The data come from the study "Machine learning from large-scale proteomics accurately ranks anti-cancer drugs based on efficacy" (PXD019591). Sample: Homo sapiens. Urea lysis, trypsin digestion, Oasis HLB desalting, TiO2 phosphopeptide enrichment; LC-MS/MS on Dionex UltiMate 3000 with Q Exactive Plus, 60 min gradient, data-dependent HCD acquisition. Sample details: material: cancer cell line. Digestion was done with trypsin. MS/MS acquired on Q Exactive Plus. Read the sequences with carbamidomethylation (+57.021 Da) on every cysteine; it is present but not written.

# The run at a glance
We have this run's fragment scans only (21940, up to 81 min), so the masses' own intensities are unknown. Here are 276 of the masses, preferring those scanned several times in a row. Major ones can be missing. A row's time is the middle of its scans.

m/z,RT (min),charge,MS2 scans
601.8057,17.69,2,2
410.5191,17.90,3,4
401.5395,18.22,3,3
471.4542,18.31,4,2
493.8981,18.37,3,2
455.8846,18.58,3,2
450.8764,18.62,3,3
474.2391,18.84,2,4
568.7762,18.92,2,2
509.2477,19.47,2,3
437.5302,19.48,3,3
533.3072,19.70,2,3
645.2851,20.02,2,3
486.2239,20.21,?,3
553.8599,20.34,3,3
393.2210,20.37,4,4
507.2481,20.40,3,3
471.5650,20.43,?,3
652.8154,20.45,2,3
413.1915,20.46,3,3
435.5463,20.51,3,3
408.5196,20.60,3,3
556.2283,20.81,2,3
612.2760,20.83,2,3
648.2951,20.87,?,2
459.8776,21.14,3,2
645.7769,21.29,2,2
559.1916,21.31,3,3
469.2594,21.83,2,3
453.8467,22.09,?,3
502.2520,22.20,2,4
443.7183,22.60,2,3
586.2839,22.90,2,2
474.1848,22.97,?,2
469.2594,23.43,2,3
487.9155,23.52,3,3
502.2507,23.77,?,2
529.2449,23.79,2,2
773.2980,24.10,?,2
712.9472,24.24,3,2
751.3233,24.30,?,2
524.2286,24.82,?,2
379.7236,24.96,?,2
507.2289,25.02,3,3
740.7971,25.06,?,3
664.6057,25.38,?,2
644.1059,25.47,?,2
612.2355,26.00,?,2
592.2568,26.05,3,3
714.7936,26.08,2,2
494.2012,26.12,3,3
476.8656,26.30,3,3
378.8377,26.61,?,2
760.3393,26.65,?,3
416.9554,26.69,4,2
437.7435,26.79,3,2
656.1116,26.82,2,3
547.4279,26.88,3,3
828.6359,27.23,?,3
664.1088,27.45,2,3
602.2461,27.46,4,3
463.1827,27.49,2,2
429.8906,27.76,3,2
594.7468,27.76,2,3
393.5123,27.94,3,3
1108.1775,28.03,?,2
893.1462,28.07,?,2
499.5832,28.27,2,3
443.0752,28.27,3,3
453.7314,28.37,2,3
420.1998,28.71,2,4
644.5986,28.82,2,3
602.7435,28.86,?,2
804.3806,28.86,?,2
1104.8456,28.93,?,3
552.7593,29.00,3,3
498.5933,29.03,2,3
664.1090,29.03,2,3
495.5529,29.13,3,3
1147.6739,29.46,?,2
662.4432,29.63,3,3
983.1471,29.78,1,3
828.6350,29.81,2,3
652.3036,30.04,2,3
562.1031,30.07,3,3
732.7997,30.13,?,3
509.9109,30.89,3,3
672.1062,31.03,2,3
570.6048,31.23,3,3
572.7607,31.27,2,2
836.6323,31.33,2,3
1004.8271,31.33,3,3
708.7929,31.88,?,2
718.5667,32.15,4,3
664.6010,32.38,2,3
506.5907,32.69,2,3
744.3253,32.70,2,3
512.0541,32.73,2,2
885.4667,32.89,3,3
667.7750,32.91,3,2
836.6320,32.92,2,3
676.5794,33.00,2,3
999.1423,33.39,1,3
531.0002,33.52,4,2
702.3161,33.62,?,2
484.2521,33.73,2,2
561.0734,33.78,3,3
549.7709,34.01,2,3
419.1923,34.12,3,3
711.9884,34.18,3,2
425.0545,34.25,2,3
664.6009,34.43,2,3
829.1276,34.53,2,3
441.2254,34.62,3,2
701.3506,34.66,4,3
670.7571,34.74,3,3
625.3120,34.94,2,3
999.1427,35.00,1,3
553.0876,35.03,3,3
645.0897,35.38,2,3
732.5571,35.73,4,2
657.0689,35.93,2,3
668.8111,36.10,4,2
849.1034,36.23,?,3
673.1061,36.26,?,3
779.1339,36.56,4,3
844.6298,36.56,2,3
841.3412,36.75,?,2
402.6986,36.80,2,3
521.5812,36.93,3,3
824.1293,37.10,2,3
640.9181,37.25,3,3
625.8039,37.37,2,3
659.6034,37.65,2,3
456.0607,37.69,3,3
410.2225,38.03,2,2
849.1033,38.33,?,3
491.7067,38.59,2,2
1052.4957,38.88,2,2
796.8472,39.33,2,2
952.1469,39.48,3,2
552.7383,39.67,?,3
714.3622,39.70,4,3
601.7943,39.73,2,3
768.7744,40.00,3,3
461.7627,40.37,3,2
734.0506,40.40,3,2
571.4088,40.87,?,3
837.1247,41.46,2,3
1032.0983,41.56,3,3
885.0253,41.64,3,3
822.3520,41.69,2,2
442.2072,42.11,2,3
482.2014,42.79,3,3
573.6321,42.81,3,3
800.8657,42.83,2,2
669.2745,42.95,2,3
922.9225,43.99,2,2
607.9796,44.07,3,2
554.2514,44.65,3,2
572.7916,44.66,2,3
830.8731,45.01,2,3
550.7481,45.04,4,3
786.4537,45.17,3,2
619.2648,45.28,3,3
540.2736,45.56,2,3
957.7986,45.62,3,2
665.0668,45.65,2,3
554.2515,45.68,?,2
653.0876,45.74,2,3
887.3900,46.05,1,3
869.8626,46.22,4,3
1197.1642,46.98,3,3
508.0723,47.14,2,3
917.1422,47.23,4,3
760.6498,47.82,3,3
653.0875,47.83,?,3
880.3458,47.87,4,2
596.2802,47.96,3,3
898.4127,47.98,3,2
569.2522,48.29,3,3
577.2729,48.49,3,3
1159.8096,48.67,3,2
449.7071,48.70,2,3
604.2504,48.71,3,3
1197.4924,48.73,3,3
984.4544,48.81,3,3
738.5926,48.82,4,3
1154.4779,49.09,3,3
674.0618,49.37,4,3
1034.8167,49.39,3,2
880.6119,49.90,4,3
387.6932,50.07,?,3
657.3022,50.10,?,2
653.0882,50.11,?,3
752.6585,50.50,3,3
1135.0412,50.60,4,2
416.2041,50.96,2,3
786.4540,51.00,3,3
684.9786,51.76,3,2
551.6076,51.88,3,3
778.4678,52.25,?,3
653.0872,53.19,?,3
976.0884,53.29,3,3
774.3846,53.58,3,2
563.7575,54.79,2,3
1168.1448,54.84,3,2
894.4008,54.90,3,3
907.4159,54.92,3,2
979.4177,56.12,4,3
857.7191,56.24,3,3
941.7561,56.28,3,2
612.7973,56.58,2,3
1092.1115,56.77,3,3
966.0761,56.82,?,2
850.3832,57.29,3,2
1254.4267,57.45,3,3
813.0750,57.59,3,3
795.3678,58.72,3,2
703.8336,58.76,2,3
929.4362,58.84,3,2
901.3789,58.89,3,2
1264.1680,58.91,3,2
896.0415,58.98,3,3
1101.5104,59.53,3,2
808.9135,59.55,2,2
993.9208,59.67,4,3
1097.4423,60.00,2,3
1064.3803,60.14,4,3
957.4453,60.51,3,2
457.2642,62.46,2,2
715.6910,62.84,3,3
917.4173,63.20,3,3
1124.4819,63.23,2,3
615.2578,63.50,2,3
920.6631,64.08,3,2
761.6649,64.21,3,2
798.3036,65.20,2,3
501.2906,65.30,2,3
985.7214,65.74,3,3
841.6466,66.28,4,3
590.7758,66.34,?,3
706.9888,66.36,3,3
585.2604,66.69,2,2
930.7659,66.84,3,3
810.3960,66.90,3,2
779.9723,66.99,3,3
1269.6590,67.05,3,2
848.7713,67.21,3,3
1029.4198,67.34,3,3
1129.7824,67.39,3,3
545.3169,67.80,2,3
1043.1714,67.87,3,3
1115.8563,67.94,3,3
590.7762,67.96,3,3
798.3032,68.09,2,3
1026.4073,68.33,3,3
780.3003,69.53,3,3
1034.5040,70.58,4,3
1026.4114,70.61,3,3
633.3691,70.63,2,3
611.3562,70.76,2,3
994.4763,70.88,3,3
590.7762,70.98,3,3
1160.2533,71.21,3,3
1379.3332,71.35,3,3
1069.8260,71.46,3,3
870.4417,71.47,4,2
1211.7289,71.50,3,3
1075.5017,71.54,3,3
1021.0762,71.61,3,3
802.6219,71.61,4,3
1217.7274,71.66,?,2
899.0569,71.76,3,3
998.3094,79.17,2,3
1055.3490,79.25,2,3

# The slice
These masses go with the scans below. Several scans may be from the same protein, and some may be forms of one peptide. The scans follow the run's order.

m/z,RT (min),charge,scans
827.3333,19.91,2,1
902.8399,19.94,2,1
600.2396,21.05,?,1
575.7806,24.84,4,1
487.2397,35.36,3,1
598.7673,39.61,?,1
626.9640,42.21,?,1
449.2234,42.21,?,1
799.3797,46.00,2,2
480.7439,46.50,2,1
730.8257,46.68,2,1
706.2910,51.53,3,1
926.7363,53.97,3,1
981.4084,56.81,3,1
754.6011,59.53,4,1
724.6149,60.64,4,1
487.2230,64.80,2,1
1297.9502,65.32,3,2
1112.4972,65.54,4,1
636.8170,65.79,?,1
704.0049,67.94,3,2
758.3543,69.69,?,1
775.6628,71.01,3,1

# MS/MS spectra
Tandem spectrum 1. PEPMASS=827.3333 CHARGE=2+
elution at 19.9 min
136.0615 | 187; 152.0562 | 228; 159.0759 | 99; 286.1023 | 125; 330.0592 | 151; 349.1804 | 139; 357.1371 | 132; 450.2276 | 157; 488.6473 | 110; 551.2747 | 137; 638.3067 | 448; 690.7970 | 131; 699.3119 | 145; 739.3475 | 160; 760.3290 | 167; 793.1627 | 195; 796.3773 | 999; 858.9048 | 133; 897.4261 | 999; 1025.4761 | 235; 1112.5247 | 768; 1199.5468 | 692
Peaks accounted for: 349.1804: y3 | 450.2276: y4 | 551.2747: y5 | 638.3067: y6 | 739.3475: y7 | 796.3773: y8 | 897.4261: y9 | 1025.4761: y10 | 1112.5247: y11 | 1199.5468: y12 | 159.0759: b2 | 699.3119: y14-H3PO4++ | 357.1371: b4-H3PO4
First choice: TGS[Phospho]ESSQTGTSTTSSR, 95%

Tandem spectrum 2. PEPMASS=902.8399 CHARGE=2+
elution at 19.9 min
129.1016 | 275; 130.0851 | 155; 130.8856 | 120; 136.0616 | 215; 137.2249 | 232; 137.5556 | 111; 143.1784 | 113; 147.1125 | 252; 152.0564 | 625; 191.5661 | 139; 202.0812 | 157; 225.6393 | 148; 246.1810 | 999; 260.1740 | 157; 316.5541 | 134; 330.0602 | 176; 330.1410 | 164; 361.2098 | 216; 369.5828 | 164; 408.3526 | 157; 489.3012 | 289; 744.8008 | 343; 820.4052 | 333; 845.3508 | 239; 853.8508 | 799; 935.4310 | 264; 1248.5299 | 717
Peaks accounted for: 147.1125: y1 | 246.1810: y2 | 361.2098: y3 | 489.3012: y4 | 820.4052: y7 | 935.4310: y8 | 202.0812: b2 | 330.1410: b3 | 129.1016: y1-H2O | 130.0851: y1-NH3 | 1248.5299: y11-H3PO4 | 853.8508: parent-H3PO4++
First choice: NSQEDS[Phospho]EDSEDKDVK, 98%

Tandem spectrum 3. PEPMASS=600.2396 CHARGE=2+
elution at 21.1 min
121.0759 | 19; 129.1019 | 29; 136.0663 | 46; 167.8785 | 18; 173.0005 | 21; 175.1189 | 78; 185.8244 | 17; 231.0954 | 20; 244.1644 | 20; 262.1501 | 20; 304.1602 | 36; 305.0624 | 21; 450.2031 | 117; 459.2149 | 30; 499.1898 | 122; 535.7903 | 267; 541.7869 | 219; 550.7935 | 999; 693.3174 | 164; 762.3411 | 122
Peaks accounted for: 175.1189: y1 | 304.1602: y2 | 693.3174: y5 | 499.1898: y7++ | 762.3411: y6-H3PO4 | 450.2031: y7-H3PO4++
First choice: TTHS[Phospho]PYEER, 99%

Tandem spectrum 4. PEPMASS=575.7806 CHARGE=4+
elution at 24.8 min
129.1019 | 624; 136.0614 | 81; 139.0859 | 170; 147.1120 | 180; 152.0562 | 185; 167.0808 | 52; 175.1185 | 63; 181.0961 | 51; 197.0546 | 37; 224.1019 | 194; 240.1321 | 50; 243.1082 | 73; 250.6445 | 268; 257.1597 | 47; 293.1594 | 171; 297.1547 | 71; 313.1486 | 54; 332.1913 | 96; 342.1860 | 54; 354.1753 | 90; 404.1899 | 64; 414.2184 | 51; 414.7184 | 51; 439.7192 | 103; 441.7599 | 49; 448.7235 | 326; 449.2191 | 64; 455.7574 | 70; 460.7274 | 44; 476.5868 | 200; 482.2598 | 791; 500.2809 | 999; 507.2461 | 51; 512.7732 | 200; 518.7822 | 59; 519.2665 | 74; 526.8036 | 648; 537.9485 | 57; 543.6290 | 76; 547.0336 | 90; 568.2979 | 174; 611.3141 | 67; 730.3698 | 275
Peaks accounted for: 147.1120: y1 | 332.1913: y3 | 500.2809: y5 | 250.6445: y5++ | 730.3698: y7 | 414.2184: y8++ | 455.7574: b8++ | 512.7732: b9++ | 342.1860: b9+++ | 129.1019: y1-H2O | 257.1597: y2-H2O | 611.3141: y6-H2O | 448.7235: y9-H3PO4++ | 354.1753: b3-NH3 | 568.2979: b11-NH3++ | 243.1082: int(NGA) | 313.1486: int(PSQ) | 414.7184: y8++ isotope
First choice: KNQKPSQVNGAPGS[Phospho]PTEPAGQK, 90%

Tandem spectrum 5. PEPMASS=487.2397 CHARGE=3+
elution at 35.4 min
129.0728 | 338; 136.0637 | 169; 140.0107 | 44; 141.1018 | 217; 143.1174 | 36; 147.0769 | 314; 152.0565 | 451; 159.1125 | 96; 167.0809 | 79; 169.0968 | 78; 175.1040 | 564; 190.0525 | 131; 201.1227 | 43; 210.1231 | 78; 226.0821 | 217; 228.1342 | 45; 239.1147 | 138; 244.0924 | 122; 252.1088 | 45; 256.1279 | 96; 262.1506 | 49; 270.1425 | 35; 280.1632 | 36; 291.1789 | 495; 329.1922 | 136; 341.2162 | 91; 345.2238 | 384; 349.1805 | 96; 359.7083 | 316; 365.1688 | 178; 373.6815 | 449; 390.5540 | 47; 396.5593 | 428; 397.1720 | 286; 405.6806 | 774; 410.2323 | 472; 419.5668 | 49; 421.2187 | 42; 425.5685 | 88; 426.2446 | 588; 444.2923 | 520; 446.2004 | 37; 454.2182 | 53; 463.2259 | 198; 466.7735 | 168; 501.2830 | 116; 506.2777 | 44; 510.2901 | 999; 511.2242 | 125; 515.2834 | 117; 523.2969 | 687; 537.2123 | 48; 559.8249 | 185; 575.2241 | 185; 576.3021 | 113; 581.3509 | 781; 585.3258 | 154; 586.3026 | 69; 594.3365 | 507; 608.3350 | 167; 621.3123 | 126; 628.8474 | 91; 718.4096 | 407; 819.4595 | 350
Peaks accounted for: 345.2238: y3 | 444.2923: y4 | 581.3509: y5 | 291.1789: y5++ | 718.4096: y6 | 359.7083: y6++ | 819.4595: y7 | 410.2323: y7++ | 466.7735: y8++ | 510.2901: y9++ | 559.8249: y10++ | 501.2830: y9-H2O++ | 594.3365: y11-H3PO4++ | 244.0924: b3-H3PO4 | 147.0769: a2 | 201.1227: int(SL) | 239.1147: int(TH)
First choice: SSS[Phospho]VSLTHHVGLR, 85%; S[Phospho]SSVSLTHHVGLR, 10%; SS[Phospho]SVSLTHHVGLR, 5%

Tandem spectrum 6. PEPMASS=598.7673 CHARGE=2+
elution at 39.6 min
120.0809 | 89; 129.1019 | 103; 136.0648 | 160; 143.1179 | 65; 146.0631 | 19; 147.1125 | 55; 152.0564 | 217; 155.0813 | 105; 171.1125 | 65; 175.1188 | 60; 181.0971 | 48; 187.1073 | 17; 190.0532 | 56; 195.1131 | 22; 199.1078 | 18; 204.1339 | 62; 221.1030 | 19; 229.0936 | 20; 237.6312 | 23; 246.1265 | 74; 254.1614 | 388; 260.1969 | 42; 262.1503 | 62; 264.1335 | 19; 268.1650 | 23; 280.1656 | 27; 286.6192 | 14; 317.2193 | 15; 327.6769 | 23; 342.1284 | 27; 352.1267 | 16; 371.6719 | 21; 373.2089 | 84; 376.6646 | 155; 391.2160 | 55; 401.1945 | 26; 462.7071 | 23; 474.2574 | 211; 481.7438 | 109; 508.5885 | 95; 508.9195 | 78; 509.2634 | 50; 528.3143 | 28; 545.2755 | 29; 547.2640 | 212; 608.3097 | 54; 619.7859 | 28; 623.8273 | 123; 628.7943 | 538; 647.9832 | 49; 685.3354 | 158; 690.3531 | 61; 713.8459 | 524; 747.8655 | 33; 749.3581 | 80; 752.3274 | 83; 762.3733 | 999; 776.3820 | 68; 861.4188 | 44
Peaks accounted for: 175.1188: y1 | 171.1125: b2 | 268.1650: b3 | 143.1179: a2
First choice: GLPRS[Phospho]RDCR, 60%

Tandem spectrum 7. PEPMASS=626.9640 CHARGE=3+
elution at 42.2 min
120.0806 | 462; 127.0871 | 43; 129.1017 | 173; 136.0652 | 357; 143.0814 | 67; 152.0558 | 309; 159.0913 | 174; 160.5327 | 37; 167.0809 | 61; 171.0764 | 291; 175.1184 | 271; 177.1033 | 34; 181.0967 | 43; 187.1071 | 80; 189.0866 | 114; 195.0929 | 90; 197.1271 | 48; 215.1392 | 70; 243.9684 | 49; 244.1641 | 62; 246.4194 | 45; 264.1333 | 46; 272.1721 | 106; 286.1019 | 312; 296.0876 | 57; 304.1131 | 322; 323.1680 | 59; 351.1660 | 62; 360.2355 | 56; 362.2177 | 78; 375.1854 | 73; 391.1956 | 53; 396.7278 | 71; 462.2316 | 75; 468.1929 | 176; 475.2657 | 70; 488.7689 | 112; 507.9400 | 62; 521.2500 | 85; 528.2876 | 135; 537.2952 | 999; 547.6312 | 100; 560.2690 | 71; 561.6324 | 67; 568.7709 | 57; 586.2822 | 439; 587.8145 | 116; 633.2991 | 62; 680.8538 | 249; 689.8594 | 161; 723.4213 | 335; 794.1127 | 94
Peaks accounted for: 175.1184: y1 | 272.1721: y2 | 723.4213: y6 | 362.2177: y6++ | 586.2822: y10++ | 189.0866: b2 | 304.1131: b3 | 396.7278: y7-H3PO4++ | 488.7689: y9-H3PO4++ | 537.2952: y10-H3PO4++ | 587.8145: y11-H3PO4++ | 689.8594: y13-H3PO4++ | 171.0764: b2-H2O | 286.1019: b3-H2O | 120.0806: F immonium
First choice: STDVGFTPPSS[Phospho]PPTRPR, 90%; STDVGFTPPS[Phospho]SPPTRPR, 5%

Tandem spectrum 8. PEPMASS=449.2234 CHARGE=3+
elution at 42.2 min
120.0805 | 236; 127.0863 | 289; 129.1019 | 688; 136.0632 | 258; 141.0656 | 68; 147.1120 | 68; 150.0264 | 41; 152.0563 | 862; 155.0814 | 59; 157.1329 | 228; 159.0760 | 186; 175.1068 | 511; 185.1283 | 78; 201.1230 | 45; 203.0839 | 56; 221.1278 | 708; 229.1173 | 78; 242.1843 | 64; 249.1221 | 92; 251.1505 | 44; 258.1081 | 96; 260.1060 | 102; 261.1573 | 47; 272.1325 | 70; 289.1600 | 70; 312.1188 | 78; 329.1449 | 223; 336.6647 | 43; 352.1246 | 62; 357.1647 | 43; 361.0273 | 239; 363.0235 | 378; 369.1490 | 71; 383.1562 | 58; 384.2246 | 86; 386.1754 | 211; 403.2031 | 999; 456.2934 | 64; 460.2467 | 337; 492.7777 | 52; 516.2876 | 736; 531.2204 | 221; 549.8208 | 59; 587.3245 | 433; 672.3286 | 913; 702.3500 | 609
Peaks accounted for: 289.1600: y2 | 403.2031: y3 | 516.2876: y4 | 587.3245: y5 | 702.3500: y6 | 203.0839: b2 | 531.2204: b5 | 272.1325: y2-NH3 | 386.1754: y3-NH3 | 329.1449: int(QEA)
First choice: AMQEAIDAINNR, 99%

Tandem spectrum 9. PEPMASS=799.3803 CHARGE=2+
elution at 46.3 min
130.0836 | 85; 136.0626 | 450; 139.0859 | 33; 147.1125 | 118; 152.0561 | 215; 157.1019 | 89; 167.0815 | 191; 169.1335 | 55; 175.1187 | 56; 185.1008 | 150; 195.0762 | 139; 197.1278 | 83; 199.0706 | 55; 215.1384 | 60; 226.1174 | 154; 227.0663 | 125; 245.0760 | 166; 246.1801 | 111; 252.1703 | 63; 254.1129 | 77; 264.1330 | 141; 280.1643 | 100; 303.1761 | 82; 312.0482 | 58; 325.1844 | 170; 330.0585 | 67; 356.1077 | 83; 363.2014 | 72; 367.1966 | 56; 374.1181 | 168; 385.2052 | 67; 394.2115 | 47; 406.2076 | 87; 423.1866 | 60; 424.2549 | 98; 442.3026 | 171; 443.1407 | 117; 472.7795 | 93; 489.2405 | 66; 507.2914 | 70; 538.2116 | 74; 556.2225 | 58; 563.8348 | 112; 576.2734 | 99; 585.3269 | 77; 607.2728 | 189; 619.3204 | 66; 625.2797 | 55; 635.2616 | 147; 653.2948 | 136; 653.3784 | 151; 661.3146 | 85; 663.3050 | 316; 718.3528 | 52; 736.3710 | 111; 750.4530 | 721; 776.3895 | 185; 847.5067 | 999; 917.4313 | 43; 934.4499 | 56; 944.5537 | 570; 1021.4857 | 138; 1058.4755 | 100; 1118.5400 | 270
Peaks accounted for: 147.1125: y1 | 246.1801: y2 | 442.3026: y4 | 750.4530: y7 | 847.5067: y8 | 424.2549: y8++ | 944.5537: y9 | 472.7795: y9++ | 245.0760: b2 | 374.1181: b3 | 507.2914: y10-H3PO4++ | 563.8348: y11-H3PO4++ | 227.0663: b2-H2O | 356.1077: b3-H2O | 556.2225: b5-H3PO4 | 1058.4755: b10-H3PO4 | 169.1335: int(PV-CO) | 197.1278: int(PV) | 406.2076: int(PPPN)
First choice: EDEIS[Phospho]PPPPNPVVK, 99%

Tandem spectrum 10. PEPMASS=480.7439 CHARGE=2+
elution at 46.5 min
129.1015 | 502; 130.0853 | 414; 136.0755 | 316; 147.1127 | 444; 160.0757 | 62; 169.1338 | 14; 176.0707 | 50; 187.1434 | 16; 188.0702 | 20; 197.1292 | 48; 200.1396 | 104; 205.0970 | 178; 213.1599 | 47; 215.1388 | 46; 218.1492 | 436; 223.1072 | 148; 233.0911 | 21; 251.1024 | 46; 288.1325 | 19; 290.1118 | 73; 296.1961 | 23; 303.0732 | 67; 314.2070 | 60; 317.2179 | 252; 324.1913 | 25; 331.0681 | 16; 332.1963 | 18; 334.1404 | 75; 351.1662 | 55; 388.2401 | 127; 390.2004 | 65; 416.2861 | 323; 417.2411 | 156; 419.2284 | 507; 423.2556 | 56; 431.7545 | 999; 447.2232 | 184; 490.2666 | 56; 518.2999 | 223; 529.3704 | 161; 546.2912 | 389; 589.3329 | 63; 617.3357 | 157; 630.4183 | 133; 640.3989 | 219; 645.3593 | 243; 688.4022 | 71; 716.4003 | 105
Peaks accounted for: 147.1127: y1 | 218.1492: y2 | 317.2179: y3 | 416.2861: y4 | 529.3704: y5 | 630.4183: y6 | 331.0681: b2 | 129.1015: y1-H2O | 130.0853: y1-NH3 | 200.1396: y2-H2O | 388.2401: y7-H2O++ | 233.0911: b2-H3PO4 | 334.1404: b3-H3PO4 | 447.2232: b4-H3PO4 | 546.2912: b5-H3PO4 | 645.3593: b6-H3PO4 | 716.4003: b7-H3PO4 | 303.0732: a2 | 431.7545: parent-H3PO4++ | 187.1434: int(TL-CO) | 197.1292: int(TL-H2O) | 213.1599: int(LV) | 215.1388: int(TL) | 296.1961: int(TLV-H2O) | 314.2070: int(TLV) | 136.0755: Y immonium
First choice: S[Phospho]YTLVVAK, 98%

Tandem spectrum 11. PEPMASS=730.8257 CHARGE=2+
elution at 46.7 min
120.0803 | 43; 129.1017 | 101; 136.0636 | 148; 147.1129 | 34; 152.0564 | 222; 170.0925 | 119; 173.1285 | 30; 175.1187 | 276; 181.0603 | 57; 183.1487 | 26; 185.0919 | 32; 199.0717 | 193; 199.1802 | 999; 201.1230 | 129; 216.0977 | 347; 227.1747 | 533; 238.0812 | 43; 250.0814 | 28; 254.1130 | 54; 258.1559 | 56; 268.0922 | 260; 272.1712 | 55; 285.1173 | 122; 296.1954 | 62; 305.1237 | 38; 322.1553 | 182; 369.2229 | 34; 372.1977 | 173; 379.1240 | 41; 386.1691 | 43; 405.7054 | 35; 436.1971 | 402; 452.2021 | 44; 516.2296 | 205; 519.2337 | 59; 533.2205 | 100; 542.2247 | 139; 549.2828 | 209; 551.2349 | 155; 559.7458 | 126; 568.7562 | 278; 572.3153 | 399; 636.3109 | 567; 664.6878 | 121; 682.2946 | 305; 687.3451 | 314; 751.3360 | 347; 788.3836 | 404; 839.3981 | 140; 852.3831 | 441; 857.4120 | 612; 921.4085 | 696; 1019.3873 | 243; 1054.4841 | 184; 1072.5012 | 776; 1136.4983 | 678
Peaks accounted for: 175.1187: y1 | 322.1553: y2 | 436.1971: y3 | 549.2828: y4 | 636.3109: y5 | 751.3360: y6 | 852.3831: y7 | 1019.3873: y8 | 227.1747: b2 | 258.1559: y2-CH4SO | 305.1237: y2-NH3 | 372.1977: y3-CH4SO | 572.3153: y5-CH4SO | 687.3451: y6-CH4SO | 788.3836: y7-CH4SO | 921.4085: y8-H3PO4 | 1136.4983: y10-H3PO4 | 568.7562: y10-H3PO4++ | 296.1954: b3-H2O | 199.1802: a2 | 173.1285: int(LS-CO) | 201.1230: int(LS) | 216.0977: int(SQ)
First choice: ILSQS[Phospho]TDSLNM[Oxidation]R, 99%

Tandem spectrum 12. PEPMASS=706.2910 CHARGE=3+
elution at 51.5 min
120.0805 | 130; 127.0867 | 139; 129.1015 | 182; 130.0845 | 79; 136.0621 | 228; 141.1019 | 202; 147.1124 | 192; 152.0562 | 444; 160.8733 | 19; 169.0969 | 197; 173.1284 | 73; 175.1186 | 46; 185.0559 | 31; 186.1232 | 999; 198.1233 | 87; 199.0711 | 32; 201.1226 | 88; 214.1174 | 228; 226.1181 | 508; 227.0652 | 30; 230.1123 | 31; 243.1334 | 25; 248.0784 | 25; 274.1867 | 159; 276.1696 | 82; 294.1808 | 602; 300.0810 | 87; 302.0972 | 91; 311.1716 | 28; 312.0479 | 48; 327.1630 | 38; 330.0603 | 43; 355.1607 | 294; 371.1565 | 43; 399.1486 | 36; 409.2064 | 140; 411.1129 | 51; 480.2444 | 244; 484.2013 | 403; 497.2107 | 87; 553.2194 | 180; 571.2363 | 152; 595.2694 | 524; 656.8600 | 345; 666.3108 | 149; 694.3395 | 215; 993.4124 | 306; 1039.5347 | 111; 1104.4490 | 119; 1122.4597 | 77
Peaks accounted for: 147.1124: y1 | 294.1808: y2 | 409.2064: y3 | 480.2444: y4 | 595.2694: y5 | 694.3395: y6 | 214.1174: b2 | 311.1716: b3 | 129.1015: y1-H2O | 130.0845: y1-NH3 | 276.1696: y2-H2O | 993.4124: y9-H3PO4 | 497.2107: y9-H3PO4++ | 1122.4597: y10-H3PO4 | 186.1232: a2 | 173.1284: int(SL-CO) | 198.1233: int(PQ-CO) | 201.1226: int(SL) | 226.1181: int(PQ) | 243.1334: int(LE) | 302.0972: int(DAD) | 355.1607: int(PQE) | 484.2013: int(PQEE) | 571.2363: int(PQEES) | 120.0805: F immonium
First choice: NVPQEESLEDS[Phospho]DVDADFK, 98%

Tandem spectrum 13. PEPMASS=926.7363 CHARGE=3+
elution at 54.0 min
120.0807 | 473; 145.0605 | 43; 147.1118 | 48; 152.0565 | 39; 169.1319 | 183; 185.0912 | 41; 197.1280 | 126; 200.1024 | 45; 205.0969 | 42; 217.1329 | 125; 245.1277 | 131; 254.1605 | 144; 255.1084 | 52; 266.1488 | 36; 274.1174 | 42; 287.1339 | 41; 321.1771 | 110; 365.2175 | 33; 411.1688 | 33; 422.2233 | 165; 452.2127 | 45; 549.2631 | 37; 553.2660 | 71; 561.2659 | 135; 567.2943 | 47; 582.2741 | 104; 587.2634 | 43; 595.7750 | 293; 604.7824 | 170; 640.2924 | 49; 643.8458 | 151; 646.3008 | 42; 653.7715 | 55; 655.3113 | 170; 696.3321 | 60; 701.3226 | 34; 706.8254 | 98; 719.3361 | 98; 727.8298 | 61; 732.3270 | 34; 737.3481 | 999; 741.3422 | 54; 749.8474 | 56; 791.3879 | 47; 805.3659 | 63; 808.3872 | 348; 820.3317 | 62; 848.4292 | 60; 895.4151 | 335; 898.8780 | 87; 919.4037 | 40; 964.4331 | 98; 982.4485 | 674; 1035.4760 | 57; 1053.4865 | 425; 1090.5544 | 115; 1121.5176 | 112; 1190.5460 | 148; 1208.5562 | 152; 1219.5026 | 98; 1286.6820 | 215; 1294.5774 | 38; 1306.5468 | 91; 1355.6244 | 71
Peaks accounted for: 147.1118: y1 | 321.1771: y3 | 422.2233: y4 | 553.2660: y5 | 640.2924: y6 | 737.3481: y7 | 808.3872: y8 | 895.4151: y9 | 982.4485: y10 | 1053.4865: y11 | 245.1277: b2 | 567.2943: b5 | 696.3321: b6 | 1219.5026: b10 | 1306.5468: b11 | 719.3361: y7-H2O | 964.4331: y10-H2O | 1035.4760: y11-H2O | 582.2741: y12-H2O++ | 727.8298: y15-H2O++ | 1121.5176: b10-H3PO4 | 1208.5562: b11-H3PO4 | 1355.6244: b12-H3PO4 | 217.1329: a2 | 145.0605: int(GS) | 185.0912: int(PS) | 200.1024: int(QA) | 205.0969: int(FG) | 287.1339: int(SQA) | 452.2127: int(PPQE) | 549.2631: int(PPPQE) | 120.0807: F immonium
First choice: FPPPQELS[Phospho]QDSFGSQASSAPSMTSSK, 98%

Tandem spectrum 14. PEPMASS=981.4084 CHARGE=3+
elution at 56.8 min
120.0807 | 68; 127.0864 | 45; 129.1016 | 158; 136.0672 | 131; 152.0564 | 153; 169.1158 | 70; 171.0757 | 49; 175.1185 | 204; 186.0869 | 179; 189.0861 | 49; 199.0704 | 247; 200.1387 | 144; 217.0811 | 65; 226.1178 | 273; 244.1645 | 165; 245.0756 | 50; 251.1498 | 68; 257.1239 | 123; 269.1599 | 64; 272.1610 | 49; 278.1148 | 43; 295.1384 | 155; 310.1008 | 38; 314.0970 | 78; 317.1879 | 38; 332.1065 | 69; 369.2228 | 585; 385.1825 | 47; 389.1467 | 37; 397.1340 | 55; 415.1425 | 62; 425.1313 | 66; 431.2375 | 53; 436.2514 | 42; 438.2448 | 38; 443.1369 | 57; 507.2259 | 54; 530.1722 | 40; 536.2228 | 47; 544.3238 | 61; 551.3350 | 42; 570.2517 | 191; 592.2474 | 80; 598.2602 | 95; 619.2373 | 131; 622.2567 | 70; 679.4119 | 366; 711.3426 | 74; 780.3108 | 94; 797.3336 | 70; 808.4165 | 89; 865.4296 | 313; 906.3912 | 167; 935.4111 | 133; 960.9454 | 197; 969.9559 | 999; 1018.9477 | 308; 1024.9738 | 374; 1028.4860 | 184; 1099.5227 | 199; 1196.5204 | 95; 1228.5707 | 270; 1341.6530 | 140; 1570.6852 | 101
Peaks accounted for: none made
First choice: unidentified

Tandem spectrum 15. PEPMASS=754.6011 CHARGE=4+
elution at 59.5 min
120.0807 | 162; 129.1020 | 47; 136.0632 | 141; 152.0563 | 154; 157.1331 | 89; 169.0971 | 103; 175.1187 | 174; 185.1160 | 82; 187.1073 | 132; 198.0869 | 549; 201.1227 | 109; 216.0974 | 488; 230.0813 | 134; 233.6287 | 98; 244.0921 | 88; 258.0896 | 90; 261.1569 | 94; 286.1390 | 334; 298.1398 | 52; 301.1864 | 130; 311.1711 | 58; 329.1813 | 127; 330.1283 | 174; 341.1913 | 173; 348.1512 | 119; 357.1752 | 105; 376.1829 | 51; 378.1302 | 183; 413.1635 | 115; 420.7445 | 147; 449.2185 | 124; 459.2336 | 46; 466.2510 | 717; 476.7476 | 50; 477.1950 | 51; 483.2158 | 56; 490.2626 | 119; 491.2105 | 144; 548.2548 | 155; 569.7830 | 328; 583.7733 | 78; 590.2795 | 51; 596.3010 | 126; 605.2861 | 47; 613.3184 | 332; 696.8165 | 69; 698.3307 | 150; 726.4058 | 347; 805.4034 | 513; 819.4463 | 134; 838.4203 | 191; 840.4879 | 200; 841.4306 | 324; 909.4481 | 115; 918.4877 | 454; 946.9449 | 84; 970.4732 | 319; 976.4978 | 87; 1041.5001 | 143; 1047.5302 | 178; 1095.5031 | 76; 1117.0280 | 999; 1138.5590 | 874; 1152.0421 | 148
Peaks accounted for: 175.1187: y1 | 466.2510: y4 | 233.6287: y4++ | 613.3184: y5 | 726.4058: y6 | 841.4306: y7 | 970.4732: y8 | 1041.5001: y9 | 1138.5590: y10 | 569.7830: y10++ | 698.3307: y12++ | 216.0974: b3 | 329.1813: b4 | 946.9449: y17-H3PO4++ | 1117.0280: y20-H3PO4++ | 198.0869: b3-H2O | 311.1711: b4-H2O | 483.2158: b6-H2O | 596.3010: b7-H2O | 301.1864: a4 | 169.0971: int(AP) | 258.0896: int(PC) | 261.1569: int(LF) | 286.1390: int(LGD) | 298.1398: int(PAE) | 341.1913: int(PSR) | 357.1752: int(ALGD) | 376.1829: int(DLF) | 413.1635: int(PAED) | 120.0807: F immonium
First choice: GSALGDLAPSRPPSFS[Phospho]PCPAEDLFPGHR, 65%; GSALGDLAPSRPPS[Phospho]FSPCPAEDLFPGHR, 15%; GSALGDLAPS[Phospho]RPPSFSPCPAEDLFPGHR, 5%

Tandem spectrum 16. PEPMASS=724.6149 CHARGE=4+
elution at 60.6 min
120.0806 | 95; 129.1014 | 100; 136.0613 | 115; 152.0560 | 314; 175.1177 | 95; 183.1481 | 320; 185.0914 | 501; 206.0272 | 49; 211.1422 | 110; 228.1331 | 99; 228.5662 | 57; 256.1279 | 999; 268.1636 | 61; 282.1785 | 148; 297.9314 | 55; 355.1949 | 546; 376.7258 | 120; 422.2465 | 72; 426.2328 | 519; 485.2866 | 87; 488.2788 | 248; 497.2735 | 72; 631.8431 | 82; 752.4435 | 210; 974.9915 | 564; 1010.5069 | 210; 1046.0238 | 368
Peaks accounted for: 175.1177: y1 | 485.2866: y4 | 752.4435: y7 | 376.7258: y7++ | 185.0914: b2 | 256.1279: b3 | 355.1949: b4 | 426.2328: b5 | 497.2735: b6 | 488.2788: y10-H3PO4++ | 631.8431: y13-H3PO4++ | 974.9915: y21-H3PO4++ | 1010.5069: y22-H3PO4++ | 1046.0238: y23-H3PO4++ | 228.1331: a3 | 183.1481: int(PL-CO) | 211.1422: int(PL) | 268.1636: int(PGL) | 282.1785: int(APL)
First choice: [Acetyl]-AAAVAAPLAAGGEEAAATTSVPGS[Phospho]PGLPGRR, 75%; [Acetyl]-AAAVAAPLAAGGEEAAATTS[Phospho]VPGSPGLPGRR, 10%

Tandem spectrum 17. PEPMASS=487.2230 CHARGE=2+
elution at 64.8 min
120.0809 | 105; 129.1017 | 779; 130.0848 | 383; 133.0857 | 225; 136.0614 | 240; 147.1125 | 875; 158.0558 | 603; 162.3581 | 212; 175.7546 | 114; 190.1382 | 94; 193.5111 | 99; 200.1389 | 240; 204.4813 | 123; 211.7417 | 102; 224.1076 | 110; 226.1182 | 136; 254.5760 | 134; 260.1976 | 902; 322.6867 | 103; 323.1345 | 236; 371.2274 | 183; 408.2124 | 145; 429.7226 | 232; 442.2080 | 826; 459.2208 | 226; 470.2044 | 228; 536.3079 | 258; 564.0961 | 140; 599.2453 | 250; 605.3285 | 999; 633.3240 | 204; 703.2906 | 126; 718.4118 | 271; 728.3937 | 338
Peaks accounted for: none made
First choice: unassigned

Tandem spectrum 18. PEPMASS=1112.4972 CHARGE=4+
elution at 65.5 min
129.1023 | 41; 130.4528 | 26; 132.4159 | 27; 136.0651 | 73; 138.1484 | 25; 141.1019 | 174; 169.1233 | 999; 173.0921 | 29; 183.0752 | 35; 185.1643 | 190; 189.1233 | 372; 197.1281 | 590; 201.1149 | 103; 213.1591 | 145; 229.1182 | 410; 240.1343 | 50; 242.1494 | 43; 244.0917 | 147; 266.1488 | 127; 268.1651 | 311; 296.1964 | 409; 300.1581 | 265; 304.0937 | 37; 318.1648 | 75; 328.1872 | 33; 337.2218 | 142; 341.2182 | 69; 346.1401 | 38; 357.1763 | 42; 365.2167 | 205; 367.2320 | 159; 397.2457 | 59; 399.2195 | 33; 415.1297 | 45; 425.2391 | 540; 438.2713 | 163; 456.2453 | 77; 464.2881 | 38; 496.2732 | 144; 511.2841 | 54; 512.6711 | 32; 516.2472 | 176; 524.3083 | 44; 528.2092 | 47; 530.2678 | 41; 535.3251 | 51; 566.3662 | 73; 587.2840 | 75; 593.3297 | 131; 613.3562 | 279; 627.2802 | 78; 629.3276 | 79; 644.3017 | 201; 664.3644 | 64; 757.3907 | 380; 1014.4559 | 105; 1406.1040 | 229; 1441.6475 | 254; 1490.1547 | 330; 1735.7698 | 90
Peaks accounted for: none made
First choice: unidentified

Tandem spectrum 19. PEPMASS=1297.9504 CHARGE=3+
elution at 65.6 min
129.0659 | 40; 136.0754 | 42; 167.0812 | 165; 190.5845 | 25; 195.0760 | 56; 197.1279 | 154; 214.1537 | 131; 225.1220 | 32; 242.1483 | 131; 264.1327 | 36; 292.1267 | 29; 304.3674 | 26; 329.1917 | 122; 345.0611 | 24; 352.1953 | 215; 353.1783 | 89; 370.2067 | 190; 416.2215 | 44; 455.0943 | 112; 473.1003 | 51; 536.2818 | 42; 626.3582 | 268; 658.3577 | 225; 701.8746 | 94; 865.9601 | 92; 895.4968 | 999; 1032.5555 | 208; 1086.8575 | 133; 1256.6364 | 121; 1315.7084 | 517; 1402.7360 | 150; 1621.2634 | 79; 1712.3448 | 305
Peaks accounted for: 329.1917: y3 | 416.2215: y4 | 626.3582: y6 | 895.4968: y9 | 1032.5555: y10 | 1315.7084: y13 | 658.3577: y13++ | 1402.7360: y14 | 701.8746: y14++ | 865.9601: y18++ | 242.1483: b2 | 370.2067: b3 | 1621.2634: y30-NH3++ | 225.1220: b2-NH3 | 352.1953: b3-H2O | 353.1783: b3-NH3 | 536.2818: b5-H3PO4 | 214.1537: a2 | 264.1327: int(YQ-CO) | 292.1267: int(YQ) | 136.0754: Y immonium
First choice: QIQPS[Phospho]PPWSYDQSYQYLGSIASPSVHPATPISPGR, 20%; QIQPSPPWS[Phospho]YDQSYQYLGSIASPSVHPATPISPGR, 15%; QIQPSPPWSYDQS[Phospho]YQYLGSIASPSVHPATPISPGR, 15%; QIQPSPPWSY[Phospho]DQSYQYLGSIASPSVHPATPISPGR, 15%

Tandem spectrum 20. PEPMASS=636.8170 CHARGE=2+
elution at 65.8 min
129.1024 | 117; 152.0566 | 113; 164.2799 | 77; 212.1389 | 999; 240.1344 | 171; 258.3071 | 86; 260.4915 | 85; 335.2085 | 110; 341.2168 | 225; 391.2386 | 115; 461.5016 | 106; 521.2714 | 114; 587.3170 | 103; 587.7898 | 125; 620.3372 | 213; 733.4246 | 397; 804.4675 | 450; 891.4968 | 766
Peaks accounted for: 391.2386: y3 | 620.3372: y5 | 733.4246: y6 | 804.4675: y7 | 891.4968: y8 | 129.1024: y1-H2O
First choice: TS[Phospho]LSALTQLMK, 50%; T[Phospho]SLSALTQLMK, 45%

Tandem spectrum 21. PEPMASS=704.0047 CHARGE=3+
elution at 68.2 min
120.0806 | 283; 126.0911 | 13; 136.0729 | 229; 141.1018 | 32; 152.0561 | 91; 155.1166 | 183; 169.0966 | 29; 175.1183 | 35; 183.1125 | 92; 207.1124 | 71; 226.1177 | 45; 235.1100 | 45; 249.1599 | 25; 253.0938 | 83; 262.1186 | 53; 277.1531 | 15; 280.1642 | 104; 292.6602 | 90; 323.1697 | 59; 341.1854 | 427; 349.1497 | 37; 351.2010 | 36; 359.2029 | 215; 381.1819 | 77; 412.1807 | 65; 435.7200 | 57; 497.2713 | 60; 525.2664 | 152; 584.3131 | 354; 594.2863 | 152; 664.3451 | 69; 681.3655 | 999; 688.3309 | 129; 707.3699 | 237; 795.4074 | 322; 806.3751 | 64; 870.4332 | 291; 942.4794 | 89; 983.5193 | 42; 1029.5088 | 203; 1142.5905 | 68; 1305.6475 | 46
Peaks accounted for: 175.1183: y1 | 359.2029: y3 | 584.3131: y5 | 292.6602: y5++ | 681.3655: y6 | 341.1854: y6++ | 795.4074: y7 | 942.4794: y8 | 1029.5088: y9 | 1142.5905: y10 | 1305.6475: y11 | 664.3451: y6-NH3 | 183.1125: b2-H3PO4 | 280.1642: b3-H3PO4 | 351.2010: b4-H3PO4 | 594.2863: b7-H3PO4 | 707.3699: b8-H3PO4 | 870.4332: b9-H3PO4 | 983.5193: b10-H3PO4 | 253.0938: a2 | 141.1018: int(PA-CO) | 169.0966: int(PA) | 226.1177: int(PQ) | 249.1599: int(LY-CO) | 262.1186: int(FN) | 277.1531: int(LY) | 323.1697: int(PPQ) | 349.1497: int(SFN) | 412.1807: int(PAGDA) | 525.2664: int(PAGDAL) | 120.0806: F immonium | 136.0729: Y immonium
First choice: S[Phospho]LPAGDALYLSFNPPQPSR, 99%

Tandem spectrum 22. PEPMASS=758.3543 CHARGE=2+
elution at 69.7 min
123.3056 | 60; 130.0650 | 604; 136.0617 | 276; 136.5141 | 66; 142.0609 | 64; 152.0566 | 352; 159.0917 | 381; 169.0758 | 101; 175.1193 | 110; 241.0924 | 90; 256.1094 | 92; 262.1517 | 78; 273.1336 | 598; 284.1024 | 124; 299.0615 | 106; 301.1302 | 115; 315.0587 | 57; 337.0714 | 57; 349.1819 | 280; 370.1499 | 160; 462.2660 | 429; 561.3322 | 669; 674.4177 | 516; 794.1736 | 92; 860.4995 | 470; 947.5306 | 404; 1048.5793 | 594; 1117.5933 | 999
Peaks accounted for: 175.1193: y1 | 262.1517: y2 | 349.1819: y3 | 462.2660: y4 | 561.3322: y5 | 674.4177: y6 | 860.4995: y7 | 947.5306: y8 | 1048.5793: y9 | 301.1302: b2 | 1117.5933: y10-H3PO4 | 284.1024: b2-NH3 | 370.1499: b3-H3PO4 | 273.1336: a2 | 159.0917: W immonium
First choice: NWS[Phospho]TSWIVLSSR, 99%

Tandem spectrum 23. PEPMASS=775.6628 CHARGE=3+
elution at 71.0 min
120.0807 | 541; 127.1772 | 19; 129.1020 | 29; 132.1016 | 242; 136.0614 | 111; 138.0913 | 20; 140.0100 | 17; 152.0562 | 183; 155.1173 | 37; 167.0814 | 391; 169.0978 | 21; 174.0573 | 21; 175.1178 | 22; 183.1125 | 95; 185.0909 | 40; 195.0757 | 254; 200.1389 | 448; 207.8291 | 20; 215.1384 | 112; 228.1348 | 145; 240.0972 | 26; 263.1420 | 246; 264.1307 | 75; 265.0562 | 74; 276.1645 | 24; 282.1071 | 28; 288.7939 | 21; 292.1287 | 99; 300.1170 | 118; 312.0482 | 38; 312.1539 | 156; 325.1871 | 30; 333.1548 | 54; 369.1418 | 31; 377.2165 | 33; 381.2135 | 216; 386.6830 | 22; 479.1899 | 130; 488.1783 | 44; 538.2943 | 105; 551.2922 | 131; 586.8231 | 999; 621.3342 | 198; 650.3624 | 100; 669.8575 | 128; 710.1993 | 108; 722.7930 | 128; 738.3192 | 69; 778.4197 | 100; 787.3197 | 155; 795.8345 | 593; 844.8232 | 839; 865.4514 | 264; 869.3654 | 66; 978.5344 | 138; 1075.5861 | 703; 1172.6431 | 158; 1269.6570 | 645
Peaks accounted for: 132.1016: y1 | 263.1420: y2 | 228.1348: b2 | 325.1871: b3 | 200.1389: a2 | 120.0807: F immonium
First choice: NLPSDS[Phospho]QDLGQHGLEEDFML, 30%; NLPS[Phospho]DSQDLGQHGLEEDFML, 30%

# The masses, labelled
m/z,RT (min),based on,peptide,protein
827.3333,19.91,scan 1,TGS[Phospho]ESSQTGTSTTSSR,EIF4B
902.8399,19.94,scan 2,NSQEDS[Phospho]EDSEDKDVK,NUCKS1
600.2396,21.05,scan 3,TTHS[Phospho]PYEER,RBM15B
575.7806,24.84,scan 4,KNQKPSQVNGAPGS[Phospho]PTEPAGQK,MYBBP1A
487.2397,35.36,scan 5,SSS[Phospho]VSLTHHVGLR (site uncertain),PDE3B
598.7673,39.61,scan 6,GLPRS[Phospho]RDCR (uncertain),-
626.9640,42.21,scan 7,STDVGFTPPSS[Phospho]PPTRPR (site uncertain),KIF21B
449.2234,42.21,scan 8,AMQEAIDAINNR,KIF21B
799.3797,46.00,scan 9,EDEIS[Phospho]PPPPNPVVK,PRKAR1A
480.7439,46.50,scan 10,S[Phospho]YTLVVAK,EPB41L2
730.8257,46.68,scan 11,ILSQS[Phospho]TDSLNM[Oxidation]R,ARHGEF2
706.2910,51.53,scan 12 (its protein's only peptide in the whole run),NVPQEESLEDS[Phospho]DVDADFK,KPNA3 (rests on one peptide)
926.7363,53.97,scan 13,FPPPQELS[Phospho]QDSFGSQASSAPSMTSSK,ARID1A
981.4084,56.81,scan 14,unknown,-
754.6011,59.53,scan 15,GSALGDLAPSRPPSFS[Phospho]PCPAEDLFPGHR (site uncertain),LRCH4
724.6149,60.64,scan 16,[Acetyl]-AAAVAAPLAAGGEEAAATTSVPGS[Phospho]PGLPGRR (site uncertain),LRCH4
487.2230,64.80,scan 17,unknown,-
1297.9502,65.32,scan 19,QIQPS[Phospho]PPWSYDQSYQYLGSIASPSVHPATPISPGR (only a guess),"RUNX1, if the peptide is right"
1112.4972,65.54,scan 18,unknown,-
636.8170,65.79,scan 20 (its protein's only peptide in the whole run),TS[Phospho]LSALTQLMK (site uncertain),STXBP3 (rests on one peptide)
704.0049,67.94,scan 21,S[Phospho]LPAGDALYLSFNPPQPSR,ARHGEF2
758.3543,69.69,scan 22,NWS[Phospho]TSWIVLSSR,ARHGAP15
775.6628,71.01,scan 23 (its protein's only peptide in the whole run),NLPSDS[Phospho]QDLGQHGLEEDFML (only a guess),"SRGN, if the peptide is right (rests on one peptide)"

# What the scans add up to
- Scans 7 and 8: 2 peptides of Kinesin-like protein KIF21B (KIF21B, O75037). These scans cover residues 440-451 and 1231-1247 of its 1637 residues.
- Scans 11 and 21: 2 peptides of Rho guanine nucleotide exchange factor 2 (ARHGEF2, Q92974). These scans cover residues 170-181 and 886-904 of its 986 residues.
- Scans 15 and 16: 2 peptides of Leucine-rich repeat and calponin homology domain-containing protein 4 (LRCH4, O75427). These scans cover residues 2-32 and 266-293 of its 683 residues.